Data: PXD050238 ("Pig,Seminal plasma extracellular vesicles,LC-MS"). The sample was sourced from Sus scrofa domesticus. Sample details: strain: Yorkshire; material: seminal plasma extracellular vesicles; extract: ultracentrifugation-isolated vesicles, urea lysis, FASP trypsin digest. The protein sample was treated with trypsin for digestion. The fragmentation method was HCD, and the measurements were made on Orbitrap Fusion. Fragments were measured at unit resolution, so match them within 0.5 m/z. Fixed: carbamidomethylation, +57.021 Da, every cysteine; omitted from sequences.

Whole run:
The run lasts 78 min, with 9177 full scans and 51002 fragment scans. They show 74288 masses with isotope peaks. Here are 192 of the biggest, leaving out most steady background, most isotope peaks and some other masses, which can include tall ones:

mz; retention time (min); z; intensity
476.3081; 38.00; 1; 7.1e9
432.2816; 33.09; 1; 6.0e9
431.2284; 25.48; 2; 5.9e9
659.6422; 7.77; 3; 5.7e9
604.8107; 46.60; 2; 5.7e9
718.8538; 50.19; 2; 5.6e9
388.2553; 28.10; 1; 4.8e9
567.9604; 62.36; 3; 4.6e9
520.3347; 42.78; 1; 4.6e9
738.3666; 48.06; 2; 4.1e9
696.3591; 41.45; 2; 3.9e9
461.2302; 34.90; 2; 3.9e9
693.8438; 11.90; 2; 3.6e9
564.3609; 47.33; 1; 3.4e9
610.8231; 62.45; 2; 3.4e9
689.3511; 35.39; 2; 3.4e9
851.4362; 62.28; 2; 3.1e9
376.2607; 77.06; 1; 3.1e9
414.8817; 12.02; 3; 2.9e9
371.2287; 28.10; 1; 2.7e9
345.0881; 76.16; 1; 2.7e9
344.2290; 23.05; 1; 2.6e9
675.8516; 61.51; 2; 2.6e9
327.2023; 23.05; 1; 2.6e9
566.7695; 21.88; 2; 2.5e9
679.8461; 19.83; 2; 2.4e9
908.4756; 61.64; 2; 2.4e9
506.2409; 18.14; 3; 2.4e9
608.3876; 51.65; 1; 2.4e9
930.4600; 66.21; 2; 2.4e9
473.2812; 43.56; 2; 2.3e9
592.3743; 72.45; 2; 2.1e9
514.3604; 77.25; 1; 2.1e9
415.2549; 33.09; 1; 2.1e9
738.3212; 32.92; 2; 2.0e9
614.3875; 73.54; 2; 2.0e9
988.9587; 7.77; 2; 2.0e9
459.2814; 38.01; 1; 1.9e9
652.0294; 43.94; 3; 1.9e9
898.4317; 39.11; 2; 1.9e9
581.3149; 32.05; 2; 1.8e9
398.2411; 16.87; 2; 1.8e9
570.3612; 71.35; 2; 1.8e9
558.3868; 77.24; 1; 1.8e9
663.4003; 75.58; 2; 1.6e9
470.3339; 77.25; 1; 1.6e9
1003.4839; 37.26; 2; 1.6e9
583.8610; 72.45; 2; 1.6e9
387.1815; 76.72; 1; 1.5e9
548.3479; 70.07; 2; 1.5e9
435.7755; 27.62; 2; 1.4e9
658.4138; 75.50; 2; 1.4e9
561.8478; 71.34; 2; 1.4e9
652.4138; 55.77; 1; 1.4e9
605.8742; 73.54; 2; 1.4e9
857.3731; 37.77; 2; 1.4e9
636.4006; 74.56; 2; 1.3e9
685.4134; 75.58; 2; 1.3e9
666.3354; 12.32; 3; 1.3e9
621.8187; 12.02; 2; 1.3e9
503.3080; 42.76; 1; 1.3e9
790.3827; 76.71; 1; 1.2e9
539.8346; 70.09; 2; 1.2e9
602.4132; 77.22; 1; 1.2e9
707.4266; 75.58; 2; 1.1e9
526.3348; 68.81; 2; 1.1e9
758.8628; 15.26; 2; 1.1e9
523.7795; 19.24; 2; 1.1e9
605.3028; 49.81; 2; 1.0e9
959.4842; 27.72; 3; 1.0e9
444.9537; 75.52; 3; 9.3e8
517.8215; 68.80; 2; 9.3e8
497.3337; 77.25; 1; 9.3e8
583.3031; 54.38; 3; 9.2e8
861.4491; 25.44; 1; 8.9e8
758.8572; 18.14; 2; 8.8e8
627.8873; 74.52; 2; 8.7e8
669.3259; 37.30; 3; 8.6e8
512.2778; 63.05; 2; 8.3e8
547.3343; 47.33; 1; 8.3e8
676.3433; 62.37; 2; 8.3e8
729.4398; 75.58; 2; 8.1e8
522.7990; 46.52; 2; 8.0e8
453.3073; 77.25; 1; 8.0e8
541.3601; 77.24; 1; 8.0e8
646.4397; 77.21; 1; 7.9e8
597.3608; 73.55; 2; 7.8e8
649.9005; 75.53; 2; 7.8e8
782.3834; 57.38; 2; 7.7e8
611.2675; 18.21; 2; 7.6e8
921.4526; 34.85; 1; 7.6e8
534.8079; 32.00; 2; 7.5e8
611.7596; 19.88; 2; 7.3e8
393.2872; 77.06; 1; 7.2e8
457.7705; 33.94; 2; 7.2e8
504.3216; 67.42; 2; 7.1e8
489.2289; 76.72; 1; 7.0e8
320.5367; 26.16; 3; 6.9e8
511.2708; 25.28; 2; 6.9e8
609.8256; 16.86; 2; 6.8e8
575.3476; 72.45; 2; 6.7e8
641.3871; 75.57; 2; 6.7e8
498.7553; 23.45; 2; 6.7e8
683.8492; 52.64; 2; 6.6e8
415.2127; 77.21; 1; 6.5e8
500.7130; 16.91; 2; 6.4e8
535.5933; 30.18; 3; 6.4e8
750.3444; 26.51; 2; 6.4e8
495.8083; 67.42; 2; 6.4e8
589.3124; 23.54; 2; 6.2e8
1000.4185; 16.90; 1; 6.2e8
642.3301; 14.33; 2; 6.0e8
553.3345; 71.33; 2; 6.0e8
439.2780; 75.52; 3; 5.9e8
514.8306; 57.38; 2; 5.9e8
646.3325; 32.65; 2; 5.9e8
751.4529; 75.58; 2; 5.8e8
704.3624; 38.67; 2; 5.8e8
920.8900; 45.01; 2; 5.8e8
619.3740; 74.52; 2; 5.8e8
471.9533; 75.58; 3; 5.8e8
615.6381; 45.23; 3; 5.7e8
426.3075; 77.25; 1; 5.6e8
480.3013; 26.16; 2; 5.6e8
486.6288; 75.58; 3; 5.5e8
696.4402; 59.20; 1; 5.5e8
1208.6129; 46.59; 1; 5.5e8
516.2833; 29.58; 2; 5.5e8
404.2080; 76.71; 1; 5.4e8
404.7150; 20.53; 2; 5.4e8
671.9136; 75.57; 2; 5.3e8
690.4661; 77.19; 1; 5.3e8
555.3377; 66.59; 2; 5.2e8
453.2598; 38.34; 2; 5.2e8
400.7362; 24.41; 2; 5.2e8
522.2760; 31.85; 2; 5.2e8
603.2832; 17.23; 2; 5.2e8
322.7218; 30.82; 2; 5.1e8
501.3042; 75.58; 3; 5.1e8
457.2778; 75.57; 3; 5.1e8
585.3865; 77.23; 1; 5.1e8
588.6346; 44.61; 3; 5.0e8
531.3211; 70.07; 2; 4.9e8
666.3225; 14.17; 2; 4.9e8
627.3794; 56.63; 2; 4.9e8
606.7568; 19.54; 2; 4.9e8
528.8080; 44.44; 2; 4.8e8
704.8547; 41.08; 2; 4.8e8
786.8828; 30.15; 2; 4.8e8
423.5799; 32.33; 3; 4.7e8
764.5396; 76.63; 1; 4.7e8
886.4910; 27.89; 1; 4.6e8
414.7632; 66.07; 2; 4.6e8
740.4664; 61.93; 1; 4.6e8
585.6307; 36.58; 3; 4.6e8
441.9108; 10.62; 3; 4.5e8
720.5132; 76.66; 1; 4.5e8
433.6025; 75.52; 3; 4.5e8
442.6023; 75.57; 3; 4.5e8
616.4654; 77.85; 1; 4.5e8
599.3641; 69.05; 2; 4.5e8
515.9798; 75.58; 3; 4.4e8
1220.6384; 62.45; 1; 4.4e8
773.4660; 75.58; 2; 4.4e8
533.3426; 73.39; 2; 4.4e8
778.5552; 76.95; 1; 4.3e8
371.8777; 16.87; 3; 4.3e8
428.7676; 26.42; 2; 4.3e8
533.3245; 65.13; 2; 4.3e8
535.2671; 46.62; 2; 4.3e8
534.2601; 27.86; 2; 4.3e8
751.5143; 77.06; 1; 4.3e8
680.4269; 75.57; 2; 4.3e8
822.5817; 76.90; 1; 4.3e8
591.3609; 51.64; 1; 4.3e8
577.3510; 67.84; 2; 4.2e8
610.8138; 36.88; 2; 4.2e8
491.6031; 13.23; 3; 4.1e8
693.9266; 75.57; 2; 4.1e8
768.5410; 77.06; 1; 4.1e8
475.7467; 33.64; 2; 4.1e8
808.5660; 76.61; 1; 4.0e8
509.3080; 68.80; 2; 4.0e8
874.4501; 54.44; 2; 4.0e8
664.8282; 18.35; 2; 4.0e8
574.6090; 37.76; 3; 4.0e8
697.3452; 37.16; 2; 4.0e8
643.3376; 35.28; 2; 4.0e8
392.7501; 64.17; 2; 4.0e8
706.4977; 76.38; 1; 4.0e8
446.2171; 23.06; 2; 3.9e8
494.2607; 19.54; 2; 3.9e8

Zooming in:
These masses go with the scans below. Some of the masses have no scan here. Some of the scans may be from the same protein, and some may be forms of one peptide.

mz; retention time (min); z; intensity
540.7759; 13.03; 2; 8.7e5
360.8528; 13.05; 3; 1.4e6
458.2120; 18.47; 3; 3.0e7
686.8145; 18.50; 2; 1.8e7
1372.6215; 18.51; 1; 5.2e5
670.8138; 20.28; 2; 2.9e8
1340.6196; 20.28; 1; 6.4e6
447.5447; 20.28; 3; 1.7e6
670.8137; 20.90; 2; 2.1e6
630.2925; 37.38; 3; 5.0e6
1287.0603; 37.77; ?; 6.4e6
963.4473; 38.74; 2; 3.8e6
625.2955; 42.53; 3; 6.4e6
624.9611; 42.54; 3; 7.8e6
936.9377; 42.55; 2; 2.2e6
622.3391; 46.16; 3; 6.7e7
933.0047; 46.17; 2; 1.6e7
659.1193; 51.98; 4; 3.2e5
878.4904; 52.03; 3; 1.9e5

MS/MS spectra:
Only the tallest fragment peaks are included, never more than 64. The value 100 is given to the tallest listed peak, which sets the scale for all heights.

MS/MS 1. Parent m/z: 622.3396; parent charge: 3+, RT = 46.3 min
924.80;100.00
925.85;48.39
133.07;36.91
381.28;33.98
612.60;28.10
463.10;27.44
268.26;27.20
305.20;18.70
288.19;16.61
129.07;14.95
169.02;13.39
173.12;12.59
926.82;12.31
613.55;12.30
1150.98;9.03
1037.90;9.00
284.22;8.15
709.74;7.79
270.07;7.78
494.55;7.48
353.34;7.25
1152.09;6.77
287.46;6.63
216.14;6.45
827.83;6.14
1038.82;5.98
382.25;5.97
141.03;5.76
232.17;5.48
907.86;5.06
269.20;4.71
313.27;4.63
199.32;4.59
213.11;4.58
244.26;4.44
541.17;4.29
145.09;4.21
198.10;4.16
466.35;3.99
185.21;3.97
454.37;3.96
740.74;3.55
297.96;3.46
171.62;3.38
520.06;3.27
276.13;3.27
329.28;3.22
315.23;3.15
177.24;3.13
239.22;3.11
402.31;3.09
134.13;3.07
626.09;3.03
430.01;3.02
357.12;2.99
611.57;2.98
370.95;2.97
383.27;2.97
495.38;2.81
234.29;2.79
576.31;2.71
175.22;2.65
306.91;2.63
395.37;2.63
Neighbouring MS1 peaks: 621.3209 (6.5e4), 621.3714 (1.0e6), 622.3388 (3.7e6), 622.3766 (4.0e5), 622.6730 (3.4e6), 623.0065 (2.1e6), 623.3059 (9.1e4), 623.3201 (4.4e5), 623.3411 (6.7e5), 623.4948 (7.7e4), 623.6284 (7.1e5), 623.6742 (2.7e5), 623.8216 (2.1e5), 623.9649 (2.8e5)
Peak assignments:
  924.80 y8
  925.85 y8 isotope
  612.60 y5
  463.10 y8++
  288.19 b3
  173.12 b2
  613.55 y5 isotope
  1150.98 y10
  1037.90 y9
  709.74 y13++
  1152.09 y10 isotope
  827.83 y7
  740.74 y6
  402.31 y3
  576.31 y10++
  175.22 y1
Best hit: DGDCPAVLIPSKPLVQR, high
Protein: Choline transporter-like protein 2 (SLC44A2, F1S584)

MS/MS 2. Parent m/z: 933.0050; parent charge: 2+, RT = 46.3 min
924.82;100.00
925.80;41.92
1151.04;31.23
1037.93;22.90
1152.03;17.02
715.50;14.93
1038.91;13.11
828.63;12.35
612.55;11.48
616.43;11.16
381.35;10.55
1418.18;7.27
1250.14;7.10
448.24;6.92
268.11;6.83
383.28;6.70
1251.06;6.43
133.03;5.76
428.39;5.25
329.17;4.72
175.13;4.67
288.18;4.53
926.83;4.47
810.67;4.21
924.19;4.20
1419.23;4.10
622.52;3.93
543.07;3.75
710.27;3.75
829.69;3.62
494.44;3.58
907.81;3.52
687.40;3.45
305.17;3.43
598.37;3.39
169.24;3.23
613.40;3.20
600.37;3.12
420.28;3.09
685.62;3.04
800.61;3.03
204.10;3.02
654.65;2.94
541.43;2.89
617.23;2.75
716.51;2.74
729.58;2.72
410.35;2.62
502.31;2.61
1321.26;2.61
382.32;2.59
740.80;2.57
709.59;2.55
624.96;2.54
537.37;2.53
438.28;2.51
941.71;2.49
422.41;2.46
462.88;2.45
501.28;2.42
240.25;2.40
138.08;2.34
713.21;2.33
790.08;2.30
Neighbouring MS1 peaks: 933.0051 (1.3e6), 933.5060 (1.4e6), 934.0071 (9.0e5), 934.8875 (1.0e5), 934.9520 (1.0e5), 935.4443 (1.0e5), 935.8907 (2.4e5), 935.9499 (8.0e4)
Same neutral mass as scan 1, in a different charge state and at about the same time. Recurring here: that scan's b3, y5, y6, y8, y9 and y10.
Peak assignments:
  924.82 y8
  925.80 y8 isotope
  1151.04 y10
  1037.93 y9
  1152.03 y10 isotope
  715.50 b7
  1038.91 y9 isotope
  828.63 b8
  612.55 y5
  616.43 b6
  1418.18 y13
  1250.14 y11
  448.24 b4
  1251.06 y11 isotope
  288.18 b3
  924.19 precursor-H2O++
  1419.23 y13 isotope
  829.69 b8 isotope
  907.81 y8-NH3
  687.40 a7
  598.37 b6-H2O
  613.40 y5 isotope
  420.28 a4
  800.61 a8
  617.23 b6 isotope
  716.51 b7 isotope
  1321.26 y12
  740.80 y6
  941.71 b9
Best hit: DGDCPAVLIPSKPLVQR, high
Protein: Choline transporter-like protein 2 (SLC44A2, F1S584)

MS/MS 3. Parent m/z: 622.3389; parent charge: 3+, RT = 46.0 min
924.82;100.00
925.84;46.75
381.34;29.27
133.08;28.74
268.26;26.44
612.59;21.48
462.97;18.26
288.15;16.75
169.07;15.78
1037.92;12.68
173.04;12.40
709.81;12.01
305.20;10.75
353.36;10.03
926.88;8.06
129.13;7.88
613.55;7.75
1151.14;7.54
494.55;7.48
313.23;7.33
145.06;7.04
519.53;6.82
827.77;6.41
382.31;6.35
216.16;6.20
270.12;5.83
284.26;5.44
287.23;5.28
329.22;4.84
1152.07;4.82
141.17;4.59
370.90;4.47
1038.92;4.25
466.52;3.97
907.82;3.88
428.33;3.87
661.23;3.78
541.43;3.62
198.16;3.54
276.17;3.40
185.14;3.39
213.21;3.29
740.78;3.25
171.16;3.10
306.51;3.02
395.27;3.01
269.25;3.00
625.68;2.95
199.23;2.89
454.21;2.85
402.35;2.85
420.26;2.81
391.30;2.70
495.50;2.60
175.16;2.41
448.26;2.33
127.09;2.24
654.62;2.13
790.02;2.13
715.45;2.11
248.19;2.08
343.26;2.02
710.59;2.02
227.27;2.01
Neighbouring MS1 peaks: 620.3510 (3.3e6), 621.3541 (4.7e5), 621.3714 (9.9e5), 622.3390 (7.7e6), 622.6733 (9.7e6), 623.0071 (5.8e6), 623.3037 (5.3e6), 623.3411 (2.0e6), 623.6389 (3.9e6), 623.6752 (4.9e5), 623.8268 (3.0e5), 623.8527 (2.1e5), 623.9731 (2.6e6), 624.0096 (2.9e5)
Same neutral mass as scan 2, at another charge and at about the same time. Recurring here: scan 2's b4, b7, y5, y6, y8 and y9.
Peak assignments:
  924.82 y8
  925.84 y8 isotope
  612.59 y5
  462.97 y8++
  1037.92 y9
  709.81 y13++
  613.55 y5 isotope
  519.53 y9++
  827.77 y7
  1038.92 y9 isotope
  661.23 y12++
  740.78 y6
  625.68 y11++
  448.26 b4
  715.45 b7
Best hit: DGDCPAVLIPSKPLVQR, high
Protein: Choline transporter-like protein 2 (SLC44A2, F1S584)

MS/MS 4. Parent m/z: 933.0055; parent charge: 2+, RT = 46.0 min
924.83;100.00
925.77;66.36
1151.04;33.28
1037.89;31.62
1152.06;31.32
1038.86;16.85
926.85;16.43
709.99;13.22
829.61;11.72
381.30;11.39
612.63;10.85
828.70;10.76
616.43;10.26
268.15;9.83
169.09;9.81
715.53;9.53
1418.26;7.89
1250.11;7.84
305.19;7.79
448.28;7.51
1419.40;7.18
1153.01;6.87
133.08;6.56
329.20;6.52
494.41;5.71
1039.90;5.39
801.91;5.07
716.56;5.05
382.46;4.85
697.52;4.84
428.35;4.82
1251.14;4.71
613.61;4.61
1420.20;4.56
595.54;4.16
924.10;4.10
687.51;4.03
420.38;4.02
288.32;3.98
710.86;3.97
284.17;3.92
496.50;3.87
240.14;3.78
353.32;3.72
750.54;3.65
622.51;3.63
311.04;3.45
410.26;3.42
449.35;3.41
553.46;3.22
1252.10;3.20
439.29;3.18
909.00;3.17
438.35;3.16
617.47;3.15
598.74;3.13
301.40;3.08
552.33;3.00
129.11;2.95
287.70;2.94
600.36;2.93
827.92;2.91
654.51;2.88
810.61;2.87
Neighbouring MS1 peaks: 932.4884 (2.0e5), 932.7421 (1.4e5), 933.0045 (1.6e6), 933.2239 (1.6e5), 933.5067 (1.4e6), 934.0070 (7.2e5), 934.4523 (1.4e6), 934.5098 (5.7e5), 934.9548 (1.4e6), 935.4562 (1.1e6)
The same neutral mass as scan 1, in a different charge state and at about the same time. Recurring here: scan 1's b3, y5, y7, y8, y9 and y10.
Peak assignments:
  924.83 y8
  925.77 y8 isotope
  1151.04 y10
  1037.89 y9
  612.63 y5
  828.70 b8
  616.43 b6
  715.53 b7
  1418.26 y13
  1250.11 y11
  448.28 b4
  1419.40 y13 isotope
  716.56 b7 isotope
  697.52 b7-H2O
  1251.14 y11 isotope
  613.61 y5 isotope
  595.54 y5-NH3
  687.51 a7
  420.38 a4
  288.32 b3
  617.47 b6 isotope
  827.92 y7
Best hit: DGDCPAVLIPSKPLVQR, high
Protein: Choline transporter-like protein 2 (SLC44A2, F1S584)

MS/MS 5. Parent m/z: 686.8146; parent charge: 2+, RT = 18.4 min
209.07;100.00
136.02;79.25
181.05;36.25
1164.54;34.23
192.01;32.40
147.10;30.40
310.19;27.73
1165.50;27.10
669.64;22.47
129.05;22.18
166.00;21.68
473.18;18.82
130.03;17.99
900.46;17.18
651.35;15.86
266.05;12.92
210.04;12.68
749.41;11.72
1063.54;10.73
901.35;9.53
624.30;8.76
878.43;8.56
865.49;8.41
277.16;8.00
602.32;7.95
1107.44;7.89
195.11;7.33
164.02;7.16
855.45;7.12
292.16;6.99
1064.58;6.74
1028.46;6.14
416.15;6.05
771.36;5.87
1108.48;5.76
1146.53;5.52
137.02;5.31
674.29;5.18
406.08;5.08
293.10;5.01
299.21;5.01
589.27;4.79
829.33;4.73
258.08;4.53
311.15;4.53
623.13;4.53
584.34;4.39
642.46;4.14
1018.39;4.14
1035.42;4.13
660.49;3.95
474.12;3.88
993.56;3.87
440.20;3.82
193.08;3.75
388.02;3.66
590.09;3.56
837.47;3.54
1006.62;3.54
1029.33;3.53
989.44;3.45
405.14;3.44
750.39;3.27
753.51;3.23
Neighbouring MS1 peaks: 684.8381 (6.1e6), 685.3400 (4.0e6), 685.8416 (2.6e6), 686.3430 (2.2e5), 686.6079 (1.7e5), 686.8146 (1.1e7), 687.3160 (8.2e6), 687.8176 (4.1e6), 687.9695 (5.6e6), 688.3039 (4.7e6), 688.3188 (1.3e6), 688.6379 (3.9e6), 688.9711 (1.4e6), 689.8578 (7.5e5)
Peak assignments:
  209.07 b2
  136.02 imm Y
  181.05 a2
  1164.54 y9
  147.10 y1
  310.19 y2
  1165.50 y9 isotope
  129.05 y1-H2O
  473.18 y3
  900.46 b8
  651.35 y10++
  266.05 b3
  749.41 y5
  1063.54 b9
  901.35 b8 isotope
  624.30 b6
  878.43 y6
  602.32 y4
  1107.44 y8
  292.16 y2-H2O
  1064.58 b9 isotope
  771.36 b7
  1108.48 y8 isotope
  1146.53 y9-H2O
  584.34 y4-H2O
  474.12 y3 isotope
  1006.62 y7
  989.44 y7-NH3
  750.39 y5 isotope
Best hit: AHGTQEFEYYK, high
Protein: Choline transporter-like protein 2 (SLC44A2, F1S584)

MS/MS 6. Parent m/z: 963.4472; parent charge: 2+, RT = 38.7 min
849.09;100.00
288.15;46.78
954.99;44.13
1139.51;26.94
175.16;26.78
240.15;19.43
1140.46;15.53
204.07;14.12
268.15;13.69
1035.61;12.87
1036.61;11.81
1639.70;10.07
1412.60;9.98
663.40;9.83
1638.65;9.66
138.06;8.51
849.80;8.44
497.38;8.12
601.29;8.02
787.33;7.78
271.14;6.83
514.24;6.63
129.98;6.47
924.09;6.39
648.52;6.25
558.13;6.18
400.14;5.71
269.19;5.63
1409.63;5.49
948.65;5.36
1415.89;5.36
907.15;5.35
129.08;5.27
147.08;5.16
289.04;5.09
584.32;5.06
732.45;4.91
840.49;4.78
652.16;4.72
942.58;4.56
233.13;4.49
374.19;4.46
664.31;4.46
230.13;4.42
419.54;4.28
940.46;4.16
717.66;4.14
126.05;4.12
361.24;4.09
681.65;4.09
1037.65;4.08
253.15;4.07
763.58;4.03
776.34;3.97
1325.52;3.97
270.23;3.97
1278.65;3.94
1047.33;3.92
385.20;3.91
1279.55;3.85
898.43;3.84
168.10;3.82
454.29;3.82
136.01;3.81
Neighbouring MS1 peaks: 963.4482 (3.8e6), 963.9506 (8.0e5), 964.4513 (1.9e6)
Peak assignments:
  849.09 y14++
  288.15 y2
  1139.51 y9
  175.16 y1
  1140.46 y9 isotope
  1639.70 y13
  1412.60 b12
  663.40 b11++
  1638.65 b14
  601.29 y5
  787.33 b7
  271.14 y2-NH3
  514.24 y4
  648.52 y10++
  400.14 y3-NH3
  584.32 y5-NH3
  732.45 y6
  374.19 b4
  230.13 b2
  1325.52 b11
  1278.65 y10-NH3
  1047.33 b9
  1279.55 y10-NH3 isotope
  136.01 imm Y
Best hit: NDGSQERPYFMSPELR, high
Protein: a variant or close relative of Choline transporter-like protein 2 (SLC44A2, F1S584)

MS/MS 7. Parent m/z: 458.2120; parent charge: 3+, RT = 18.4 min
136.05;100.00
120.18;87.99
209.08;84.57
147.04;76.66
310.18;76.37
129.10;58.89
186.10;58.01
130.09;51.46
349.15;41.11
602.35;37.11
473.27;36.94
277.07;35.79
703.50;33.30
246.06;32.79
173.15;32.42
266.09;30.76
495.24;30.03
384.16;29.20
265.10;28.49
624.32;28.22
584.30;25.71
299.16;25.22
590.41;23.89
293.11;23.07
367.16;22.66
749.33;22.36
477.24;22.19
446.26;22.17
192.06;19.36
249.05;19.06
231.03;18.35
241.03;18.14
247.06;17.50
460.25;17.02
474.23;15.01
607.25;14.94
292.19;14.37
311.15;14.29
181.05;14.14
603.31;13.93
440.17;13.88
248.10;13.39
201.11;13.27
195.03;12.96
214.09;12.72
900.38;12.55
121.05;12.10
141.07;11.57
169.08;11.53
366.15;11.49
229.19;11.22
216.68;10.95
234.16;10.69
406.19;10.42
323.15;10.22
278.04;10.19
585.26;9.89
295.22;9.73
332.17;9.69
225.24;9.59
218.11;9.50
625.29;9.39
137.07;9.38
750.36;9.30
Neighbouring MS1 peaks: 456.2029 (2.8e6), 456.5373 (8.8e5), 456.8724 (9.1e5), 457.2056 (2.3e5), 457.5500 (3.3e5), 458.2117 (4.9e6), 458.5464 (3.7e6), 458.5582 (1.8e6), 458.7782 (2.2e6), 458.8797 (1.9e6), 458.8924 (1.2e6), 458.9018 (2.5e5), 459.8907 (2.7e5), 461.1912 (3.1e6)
The same neutral mass as scan 5, in a different charge state and at about the same time. Shared peaks include that scan's b3, b6, b8, y1, y2, y3, y4 and y5.
Peak assignments:
  136.05 imm Y
  120.18 imm F
  209.08 b2
  147.04 y1
  310.18 y2
  129.10 y1-H2O
  349.15 b4-H2O
  602.35 y4
  473.27 y3
  266.09 b3
  495.24 b5
  624.32 b6
  584.30 y4-H2O
  293.11 y2-NH3
  367.16 b4
  749.33 y5
  477.24 b5-H2O
  474.23 y3 isotope
  292.19 y2-H2O
  181.05 a2
  603.31 y4 isotope
  440.17 y6++
  900.38 b8
  625.29 b6 isotope
  750.36 y5 isotope
Best hit: AHGTQEFEYYK, high
Protein: Choline transporter-like protein 2 (SLC44A2, F1S584)

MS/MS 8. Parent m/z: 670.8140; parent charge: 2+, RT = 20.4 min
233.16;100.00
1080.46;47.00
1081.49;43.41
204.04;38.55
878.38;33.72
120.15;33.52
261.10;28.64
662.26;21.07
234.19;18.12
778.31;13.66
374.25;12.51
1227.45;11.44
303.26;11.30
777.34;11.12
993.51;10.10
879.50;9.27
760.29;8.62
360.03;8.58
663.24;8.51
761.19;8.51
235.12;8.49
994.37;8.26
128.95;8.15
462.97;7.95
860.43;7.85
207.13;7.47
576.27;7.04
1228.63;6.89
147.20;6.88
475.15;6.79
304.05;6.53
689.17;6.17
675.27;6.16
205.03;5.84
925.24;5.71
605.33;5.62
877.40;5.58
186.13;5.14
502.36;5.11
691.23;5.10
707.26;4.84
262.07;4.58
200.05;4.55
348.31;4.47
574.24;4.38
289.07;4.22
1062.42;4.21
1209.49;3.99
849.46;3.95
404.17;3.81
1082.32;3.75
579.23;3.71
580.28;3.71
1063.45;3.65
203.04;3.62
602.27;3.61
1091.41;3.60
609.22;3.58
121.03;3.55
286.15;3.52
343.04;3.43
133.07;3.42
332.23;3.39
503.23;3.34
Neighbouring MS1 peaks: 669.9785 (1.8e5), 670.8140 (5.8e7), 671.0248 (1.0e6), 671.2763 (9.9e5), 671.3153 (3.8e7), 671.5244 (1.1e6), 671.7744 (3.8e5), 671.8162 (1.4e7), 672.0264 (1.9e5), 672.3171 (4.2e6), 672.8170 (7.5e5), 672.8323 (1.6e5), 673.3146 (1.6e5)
Peak assignments:
  233.16 a2
  1080.46 y10
  204.04 y2
  878.38 y8
  120.15 imm F
  261.10 b2
  374.25 y4
  1227.45 y11
  303.26 y3
  777.34 y7
  993.51 y9
  879.50 y8 isotope
  760.29 y7-NH3
  128.95 y1-H2O
  860.43 y8-H2O
  1228.63 y11 isotope
  147.20 y1
  186.13 y2-H2O
  502.36 y5
  348.31 b3
  1062.42 y10-H2O
  1209.49 y11-H2O
  286.15 y3-NH3
Best hit: IFSDTDCQAVGK, high
Protein: Choline transporter-like protein 2 (SLC44A2, F1S584)

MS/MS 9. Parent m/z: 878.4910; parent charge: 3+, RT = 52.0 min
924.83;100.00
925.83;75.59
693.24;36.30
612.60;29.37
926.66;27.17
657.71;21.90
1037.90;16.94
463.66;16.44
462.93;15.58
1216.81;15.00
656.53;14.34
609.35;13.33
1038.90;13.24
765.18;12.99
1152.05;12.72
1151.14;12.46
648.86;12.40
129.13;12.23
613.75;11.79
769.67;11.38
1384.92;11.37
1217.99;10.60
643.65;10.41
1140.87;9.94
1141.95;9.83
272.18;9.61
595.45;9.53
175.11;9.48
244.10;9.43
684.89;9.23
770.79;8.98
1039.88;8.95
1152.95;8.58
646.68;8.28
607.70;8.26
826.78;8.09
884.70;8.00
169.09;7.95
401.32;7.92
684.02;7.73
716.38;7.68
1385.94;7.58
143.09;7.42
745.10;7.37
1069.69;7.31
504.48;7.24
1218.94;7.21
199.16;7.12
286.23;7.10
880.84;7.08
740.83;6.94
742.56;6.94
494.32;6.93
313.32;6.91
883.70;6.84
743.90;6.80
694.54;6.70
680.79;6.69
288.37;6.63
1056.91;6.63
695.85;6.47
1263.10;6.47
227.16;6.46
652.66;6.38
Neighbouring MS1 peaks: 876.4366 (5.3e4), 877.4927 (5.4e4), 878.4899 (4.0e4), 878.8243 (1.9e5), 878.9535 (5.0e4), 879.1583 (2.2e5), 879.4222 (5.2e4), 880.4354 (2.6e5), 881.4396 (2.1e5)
Relative to scan 1, the neutral mass is about 768.45 Da heavier. Recurring here: scan 1's y5, y6, y8, y9 and y10. Shifted by that mass: scan 1's b3 to 1056.91 (b10 here).
Peak assignments:
  924.83 y8
  925.83 y8 isotope
  693.24 b13++
  612.60 y5
  657.71 b12++
  1037.90 y9
  1216.81 b11
  1038.90 y9 isotope
  1151.14 y10
  613.75 y5 isotope
  769.67 b7
  1384.92 b13
  1217.99 b11 isotope
  884.70 b8
  401.32 b4
  684.02 b13-H2O++
  1385.94 b13 isotope
  740.83 y6
  742.56 b14++
  1056.91 b10
Best hit: AVTEVLRDGDCPAVLIPSKPLVQR, high
Protein: Choline transporter-like protein 2 (SLC44A2, F1S584)

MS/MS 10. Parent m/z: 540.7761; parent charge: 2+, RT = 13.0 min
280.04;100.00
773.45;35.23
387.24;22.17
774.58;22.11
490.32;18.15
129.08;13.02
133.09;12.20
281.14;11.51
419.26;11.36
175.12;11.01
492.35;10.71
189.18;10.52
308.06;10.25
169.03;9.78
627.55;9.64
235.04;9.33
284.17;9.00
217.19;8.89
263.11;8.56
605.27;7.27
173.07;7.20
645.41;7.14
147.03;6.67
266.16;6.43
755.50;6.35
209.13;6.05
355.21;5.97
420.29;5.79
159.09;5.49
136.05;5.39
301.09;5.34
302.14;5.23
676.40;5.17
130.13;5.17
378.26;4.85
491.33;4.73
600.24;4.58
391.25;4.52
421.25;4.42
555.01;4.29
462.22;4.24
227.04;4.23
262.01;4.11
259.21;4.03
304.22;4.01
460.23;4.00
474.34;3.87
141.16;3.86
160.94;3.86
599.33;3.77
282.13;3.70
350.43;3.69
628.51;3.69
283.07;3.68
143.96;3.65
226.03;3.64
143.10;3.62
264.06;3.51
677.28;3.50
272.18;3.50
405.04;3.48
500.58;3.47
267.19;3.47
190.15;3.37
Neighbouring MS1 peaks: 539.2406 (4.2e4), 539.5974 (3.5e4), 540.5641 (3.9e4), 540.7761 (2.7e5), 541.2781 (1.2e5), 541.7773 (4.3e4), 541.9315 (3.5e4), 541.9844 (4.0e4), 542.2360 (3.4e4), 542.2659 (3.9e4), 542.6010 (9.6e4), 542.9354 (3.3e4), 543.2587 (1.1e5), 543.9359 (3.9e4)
Peak assignments:
  280.04 a2
  773.45 y7
  387.24 y7++ or b3-H2O
  774.58 y7 isotope
  129.08 y1-H2O
  133.09 a1
  492.35 y4
  308.06 b2
  284.17 y2
  605.27 y5
  147.03 y1
  266.16 y2-H2O
  355.21 y3
  676.40 y6
  405.04 b3
Best hit: CFPAIHAHK, high
Protein: Choline transporter-like protein 2 (SLC44A2, F1S584)

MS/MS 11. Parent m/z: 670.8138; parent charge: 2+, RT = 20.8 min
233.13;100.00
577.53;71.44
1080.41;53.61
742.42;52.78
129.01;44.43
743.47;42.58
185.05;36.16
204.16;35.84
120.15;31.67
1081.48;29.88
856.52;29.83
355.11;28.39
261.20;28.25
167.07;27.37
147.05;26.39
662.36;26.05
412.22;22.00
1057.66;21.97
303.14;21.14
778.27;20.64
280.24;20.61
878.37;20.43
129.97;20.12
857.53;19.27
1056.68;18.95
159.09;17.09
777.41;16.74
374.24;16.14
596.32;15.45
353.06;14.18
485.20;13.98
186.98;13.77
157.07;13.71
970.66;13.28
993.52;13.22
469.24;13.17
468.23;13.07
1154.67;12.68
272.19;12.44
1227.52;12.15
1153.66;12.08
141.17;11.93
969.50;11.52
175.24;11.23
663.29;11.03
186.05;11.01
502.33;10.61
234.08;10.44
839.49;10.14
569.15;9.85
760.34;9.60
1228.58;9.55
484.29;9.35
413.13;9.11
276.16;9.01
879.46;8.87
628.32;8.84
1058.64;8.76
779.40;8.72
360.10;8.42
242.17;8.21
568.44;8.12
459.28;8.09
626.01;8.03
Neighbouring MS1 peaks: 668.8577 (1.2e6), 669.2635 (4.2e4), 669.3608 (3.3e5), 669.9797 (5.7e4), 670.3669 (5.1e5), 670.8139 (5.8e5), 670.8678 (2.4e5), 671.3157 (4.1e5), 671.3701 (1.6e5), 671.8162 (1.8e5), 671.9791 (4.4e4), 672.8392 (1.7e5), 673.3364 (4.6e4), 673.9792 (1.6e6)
Same precursor as scan 8 and at about the same time. Shared peaks include scan 8's y3, y4, y5, y7, y8, y9, y10 and y11.
Peak assignments:
  233.13 a2
  1080.41 y10
  129.01 y1-H2O
  204.16 y2
  120.15 imm F
  1081.48 y10 isotope
  261.20 b2
  147.05 y1
  303.14 y3
  878.37 y8
  777.41 y7
  374.24 y4
  993.52 y9
  1227.52 y11
  502.33 y5
  760.34 y7-NH3
  1228.58 y11 isotope
  484.29 y5-H2O
  879.46 y8 isotope
Best hit: IFSDTDCQAVGK, high
Protein: Choline transporter-like protein 2 (SLC44A2, F1S584)

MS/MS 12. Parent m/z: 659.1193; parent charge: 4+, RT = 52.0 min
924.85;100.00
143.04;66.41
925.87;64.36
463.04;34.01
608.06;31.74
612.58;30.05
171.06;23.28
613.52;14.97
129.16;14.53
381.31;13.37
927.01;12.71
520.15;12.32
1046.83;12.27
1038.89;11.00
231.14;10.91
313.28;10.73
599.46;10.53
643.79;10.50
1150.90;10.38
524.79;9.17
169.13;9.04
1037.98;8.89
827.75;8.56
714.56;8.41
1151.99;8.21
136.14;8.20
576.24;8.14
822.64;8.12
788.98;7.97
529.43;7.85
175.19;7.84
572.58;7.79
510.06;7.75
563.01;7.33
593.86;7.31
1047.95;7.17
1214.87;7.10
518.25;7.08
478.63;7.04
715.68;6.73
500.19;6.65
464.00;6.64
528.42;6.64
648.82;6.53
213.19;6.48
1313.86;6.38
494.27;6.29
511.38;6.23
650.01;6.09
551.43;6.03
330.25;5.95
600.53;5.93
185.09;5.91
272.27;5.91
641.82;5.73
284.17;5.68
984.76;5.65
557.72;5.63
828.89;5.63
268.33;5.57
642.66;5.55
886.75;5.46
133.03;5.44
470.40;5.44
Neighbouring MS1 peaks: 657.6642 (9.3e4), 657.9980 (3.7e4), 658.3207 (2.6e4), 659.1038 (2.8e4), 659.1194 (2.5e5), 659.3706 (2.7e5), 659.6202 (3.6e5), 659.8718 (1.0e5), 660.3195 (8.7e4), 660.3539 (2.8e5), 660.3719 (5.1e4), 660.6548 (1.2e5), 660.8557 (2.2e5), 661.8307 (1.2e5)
The same neutral mass as scan 9, at another charge and at about the same time. Shared peaks include that scan's y5, y8, y9 and y10.
Peak assignments:
  924.85 y8
  143.04 a2
  925.87 y8 isotope
  463.04 y8++
  612.58 y5
  171.06 b2
  1150.90 y10
  1037.98 y9
  827.75 y7
  1151.99 y10 isotope
  576.24 y10++
  175.19 y1
  1313.86 b12
  272.27 b3
  828.89 y7 isotope
Best hit: AVTEVLRDGDCPAVLIPSKPLVQR, high
Protein: Choline transporter-like protein 2 (SLC44A2, F1S584)

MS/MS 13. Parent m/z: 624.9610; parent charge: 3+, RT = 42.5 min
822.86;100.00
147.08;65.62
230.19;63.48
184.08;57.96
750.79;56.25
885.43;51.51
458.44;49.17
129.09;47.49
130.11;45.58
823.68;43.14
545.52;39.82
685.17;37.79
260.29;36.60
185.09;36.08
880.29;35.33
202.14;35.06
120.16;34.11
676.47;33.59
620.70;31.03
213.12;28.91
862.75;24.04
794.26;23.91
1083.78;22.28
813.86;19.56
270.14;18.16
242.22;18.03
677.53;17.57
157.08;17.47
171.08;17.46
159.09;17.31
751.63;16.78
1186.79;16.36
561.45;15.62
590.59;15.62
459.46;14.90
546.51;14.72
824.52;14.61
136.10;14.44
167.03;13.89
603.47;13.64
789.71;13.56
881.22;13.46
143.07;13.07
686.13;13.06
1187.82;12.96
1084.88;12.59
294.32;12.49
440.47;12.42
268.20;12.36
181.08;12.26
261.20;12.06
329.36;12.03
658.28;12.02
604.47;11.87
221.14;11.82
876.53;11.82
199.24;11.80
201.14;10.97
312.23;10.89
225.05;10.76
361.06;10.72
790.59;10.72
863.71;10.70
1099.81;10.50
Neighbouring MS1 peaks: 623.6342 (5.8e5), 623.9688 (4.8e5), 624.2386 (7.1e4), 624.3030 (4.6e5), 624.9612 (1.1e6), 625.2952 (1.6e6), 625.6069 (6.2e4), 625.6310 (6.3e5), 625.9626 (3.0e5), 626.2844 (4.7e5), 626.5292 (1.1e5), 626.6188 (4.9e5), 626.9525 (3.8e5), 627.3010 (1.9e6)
Peak assignments:
  822.86 y14++
  147.08 y1
  230.19 b2
  750.79 y12++
  458.44 y4
  129.09 y1-H2O
  545.52 y5
  685.17 y11++
  260.29 y2
  880.29 y15++
  202.14 a2
  120.16 imm F
  676.47 y6
  620.70 y10++
  213.12 b2-NH3
  794.26 y13++
  1083.78 y9
  270.14 b3-NH3
  242.22 y2-H2O
  677.53 y6 isotope
  590.59 b10-H2O++
  459.46 y4 isotope
  546.51 y5 isotope
  136.10 imm Y
  1084.88 y9 isotope
  440.47 y4-H2O
Best hit: NDGSMERPYFMSPTLK, high
Protein: Choline transporter-like protein 2 (SLC44A2, F1S584)

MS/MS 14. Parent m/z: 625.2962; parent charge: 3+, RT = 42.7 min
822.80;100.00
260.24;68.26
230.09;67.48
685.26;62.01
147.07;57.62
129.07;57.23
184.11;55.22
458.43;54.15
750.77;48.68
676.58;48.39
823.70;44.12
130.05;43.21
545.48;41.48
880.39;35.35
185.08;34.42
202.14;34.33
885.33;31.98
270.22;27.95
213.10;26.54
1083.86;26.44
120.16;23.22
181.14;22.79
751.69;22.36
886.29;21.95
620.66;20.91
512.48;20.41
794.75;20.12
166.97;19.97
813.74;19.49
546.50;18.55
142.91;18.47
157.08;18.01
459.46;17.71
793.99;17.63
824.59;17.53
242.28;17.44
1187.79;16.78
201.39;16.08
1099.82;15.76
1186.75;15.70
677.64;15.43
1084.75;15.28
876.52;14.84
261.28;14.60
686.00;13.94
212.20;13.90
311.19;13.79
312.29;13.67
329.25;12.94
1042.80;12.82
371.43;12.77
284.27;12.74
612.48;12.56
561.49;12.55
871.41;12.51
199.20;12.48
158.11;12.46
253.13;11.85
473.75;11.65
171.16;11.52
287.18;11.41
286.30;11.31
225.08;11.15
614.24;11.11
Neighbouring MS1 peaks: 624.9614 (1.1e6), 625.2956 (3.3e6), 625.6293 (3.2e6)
Peak assignments:
  822.80 y14++
  260.24 y2
  230.09 b2
  685.26 y11++
  147.07 y1
  458.43 y4
  750.77 y12++
  676.58 y6
  545.48 y5
  880.39 y15++
  202.14 a2
  270.22 b3-NH3
  213.10 b2-NH3
  1083.86 y9
  120.16 imm F
  620.66 y10++
  546.50 y5 isotope
  459.46 y4 isotope
  793.99 y13++
  242.28 y2-H2O
  677.64 y6 isotope
  1084.75 y9 isotope
  212.20 b2-H2O
  287.18 b3
Best hit: NDGSMERPYFMSPTLK isolated at M+1, high
Protein: Choline transporter-like protein 2 (SLC44A2, F1S584)

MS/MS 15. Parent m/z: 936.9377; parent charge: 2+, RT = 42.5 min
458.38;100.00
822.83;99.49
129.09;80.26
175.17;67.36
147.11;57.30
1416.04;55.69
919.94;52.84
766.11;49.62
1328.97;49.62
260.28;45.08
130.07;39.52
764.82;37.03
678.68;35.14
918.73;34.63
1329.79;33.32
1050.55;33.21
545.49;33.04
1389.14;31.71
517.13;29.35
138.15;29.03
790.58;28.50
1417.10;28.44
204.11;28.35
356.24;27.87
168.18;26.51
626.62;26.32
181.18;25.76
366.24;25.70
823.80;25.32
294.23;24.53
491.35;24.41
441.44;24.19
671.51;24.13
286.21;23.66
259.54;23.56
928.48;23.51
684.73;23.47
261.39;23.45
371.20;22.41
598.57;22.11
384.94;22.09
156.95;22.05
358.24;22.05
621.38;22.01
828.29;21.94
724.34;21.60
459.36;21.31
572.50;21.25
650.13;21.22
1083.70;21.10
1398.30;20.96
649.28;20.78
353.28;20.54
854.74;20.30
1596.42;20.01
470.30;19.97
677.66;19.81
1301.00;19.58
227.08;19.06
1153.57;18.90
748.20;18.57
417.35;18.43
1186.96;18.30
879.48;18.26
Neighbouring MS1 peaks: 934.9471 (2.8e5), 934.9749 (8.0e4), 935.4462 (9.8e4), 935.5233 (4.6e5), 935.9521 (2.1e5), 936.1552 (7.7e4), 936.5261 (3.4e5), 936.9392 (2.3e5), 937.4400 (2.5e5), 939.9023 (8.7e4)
The same neutral mass as scan 13, in a different charge state and at about the same time. The peaks in common include scan 13's y1, y2, y4, y5, y9 and y14++.
Peak assignments:
  458.38 y4
  822.83 y14++
  129.09 y1-H2O
  147.11 y1
  260.28 y2
  1050.55 b9
  545.49 y5
  790.58 b7
  356.24 b4-H2O
  441.44 y4-NH3
  459.36 y4 isotope
  1083.70 y9
Best hit: NDGSMERPYFMSPTLK, high
Protein: Choline transporter-like protein 2 (SLC44A2, F1S584)

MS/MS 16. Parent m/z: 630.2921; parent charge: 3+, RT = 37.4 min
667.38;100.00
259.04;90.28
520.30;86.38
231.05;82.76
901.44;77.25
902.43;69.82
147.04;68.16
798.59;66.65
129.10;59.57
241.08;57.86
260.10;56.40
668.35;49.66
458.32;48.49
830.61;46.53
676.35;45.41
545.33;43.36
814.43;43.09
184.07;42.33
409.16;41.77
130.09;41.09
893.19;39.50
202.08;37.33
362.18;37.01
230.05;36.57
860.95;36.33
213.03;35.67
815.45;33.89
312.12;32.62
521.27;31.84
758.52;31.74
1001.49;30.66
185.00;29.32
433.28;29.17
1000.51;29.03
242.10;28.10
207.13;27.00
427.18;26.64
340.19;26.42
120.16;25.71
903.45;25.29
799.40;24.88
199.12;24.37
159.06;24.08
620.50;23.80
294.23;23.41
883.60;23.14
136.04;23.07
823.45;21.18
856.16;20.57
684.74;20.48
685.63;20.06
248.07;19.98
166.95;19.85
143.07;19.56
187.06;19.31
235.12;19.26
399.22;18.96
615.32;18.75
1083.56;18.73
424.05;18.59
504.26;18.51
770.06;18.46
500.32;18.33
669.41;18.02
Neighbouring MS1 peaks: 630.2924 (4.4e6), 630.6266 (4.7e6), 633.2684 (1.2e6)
Compared with scan 13, this peptide measures about 15.99 Da heavier. Shared peaks include that scan's b2, y1, y4, y5, y6, y9, y10++ and y11++. Moved by the same mass, divided by the ion's charge: scan 13's y12++ to 758.52, y14++ to 830.61.
Peak assignments:
  259.04 a3
  147.04 y1
  129.10 y1-H2O
  458.32 y4
  830.61 y14++
  676.35 y6
  545.33 y5
  202.08 a2
  230.05 b2
  213.03 b2-NH3
  758.52 y12++
  120.16 imm F
  620.50 y10++
  136.04 imm Y
  823.45 y7
  684.74 y11++
  1083.56 y9
Best hit: NDGSM(ox)ERPYFMSPTLK, high
Protein: Choline transporter-like protein 2 (SLC44A2, F1S584)

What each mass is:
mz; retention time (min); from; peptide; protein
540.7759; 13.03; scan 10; CFPAIHAHK; SLC44A2
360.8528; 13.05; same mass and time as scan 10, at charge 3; CFPAIHAHK; SLC44A2
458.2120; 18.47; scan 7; AHGTQEFEYYK; SLC44A2
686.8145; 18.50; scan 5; AHGTQEFEYYK; SLC44A2
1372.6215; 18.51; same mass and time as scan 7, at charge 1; AHGTQEFEYYK; SLC44A2
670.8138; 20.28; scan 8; IFSDTDCQAVGK; SLC44A2
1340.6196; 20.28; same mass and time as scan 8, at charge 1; IFSDTDCQAVGK; SLC44A2
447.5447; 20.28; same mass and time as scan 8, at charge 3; IFSDTDCQAVGK; SLC44A2
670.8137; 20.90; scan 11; IFSDTDCQAVGK; SLC44A2
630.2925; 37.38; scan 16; NDGSM(ox)ERPYFMSPTLK; SLC44A2
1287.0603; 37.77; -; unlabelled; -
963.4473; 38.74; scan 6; NDGSQERPYFMSPELR; a variant or close relative of SLC44A2
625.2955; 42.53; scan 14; NDGSMERPYFMSPTLK isolated at M+1; SLC44A2
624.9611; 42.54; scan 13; NDGSMERPYFMSPTLK; SLC44A2
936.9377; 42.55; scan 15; NDGSMERPYFMSPTLK; SLC44A2
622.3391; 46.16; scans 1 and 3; DGDCPAVLIPSKPLVQR; SLC44A2
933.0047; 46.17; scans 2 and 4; DGDCPAVLIPSKPLVQR; SLC44A2
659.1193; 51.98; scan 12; AVTEVLRDGDCPAVLIPSKPLVQR; SLC44A2
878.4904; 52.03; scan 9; AVTEVLRDGDCPAVLIPSKPLVQR; SLC44A2

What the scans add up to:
- Scans 1, 2, 3, 4, 5, 6, 7, 8, 9, 10, 11, 12, 13, 14, 15 and 16: 7 peptides of Choline transporter-like protein 2 (SLC44A2, F1S584) or of its close relatives.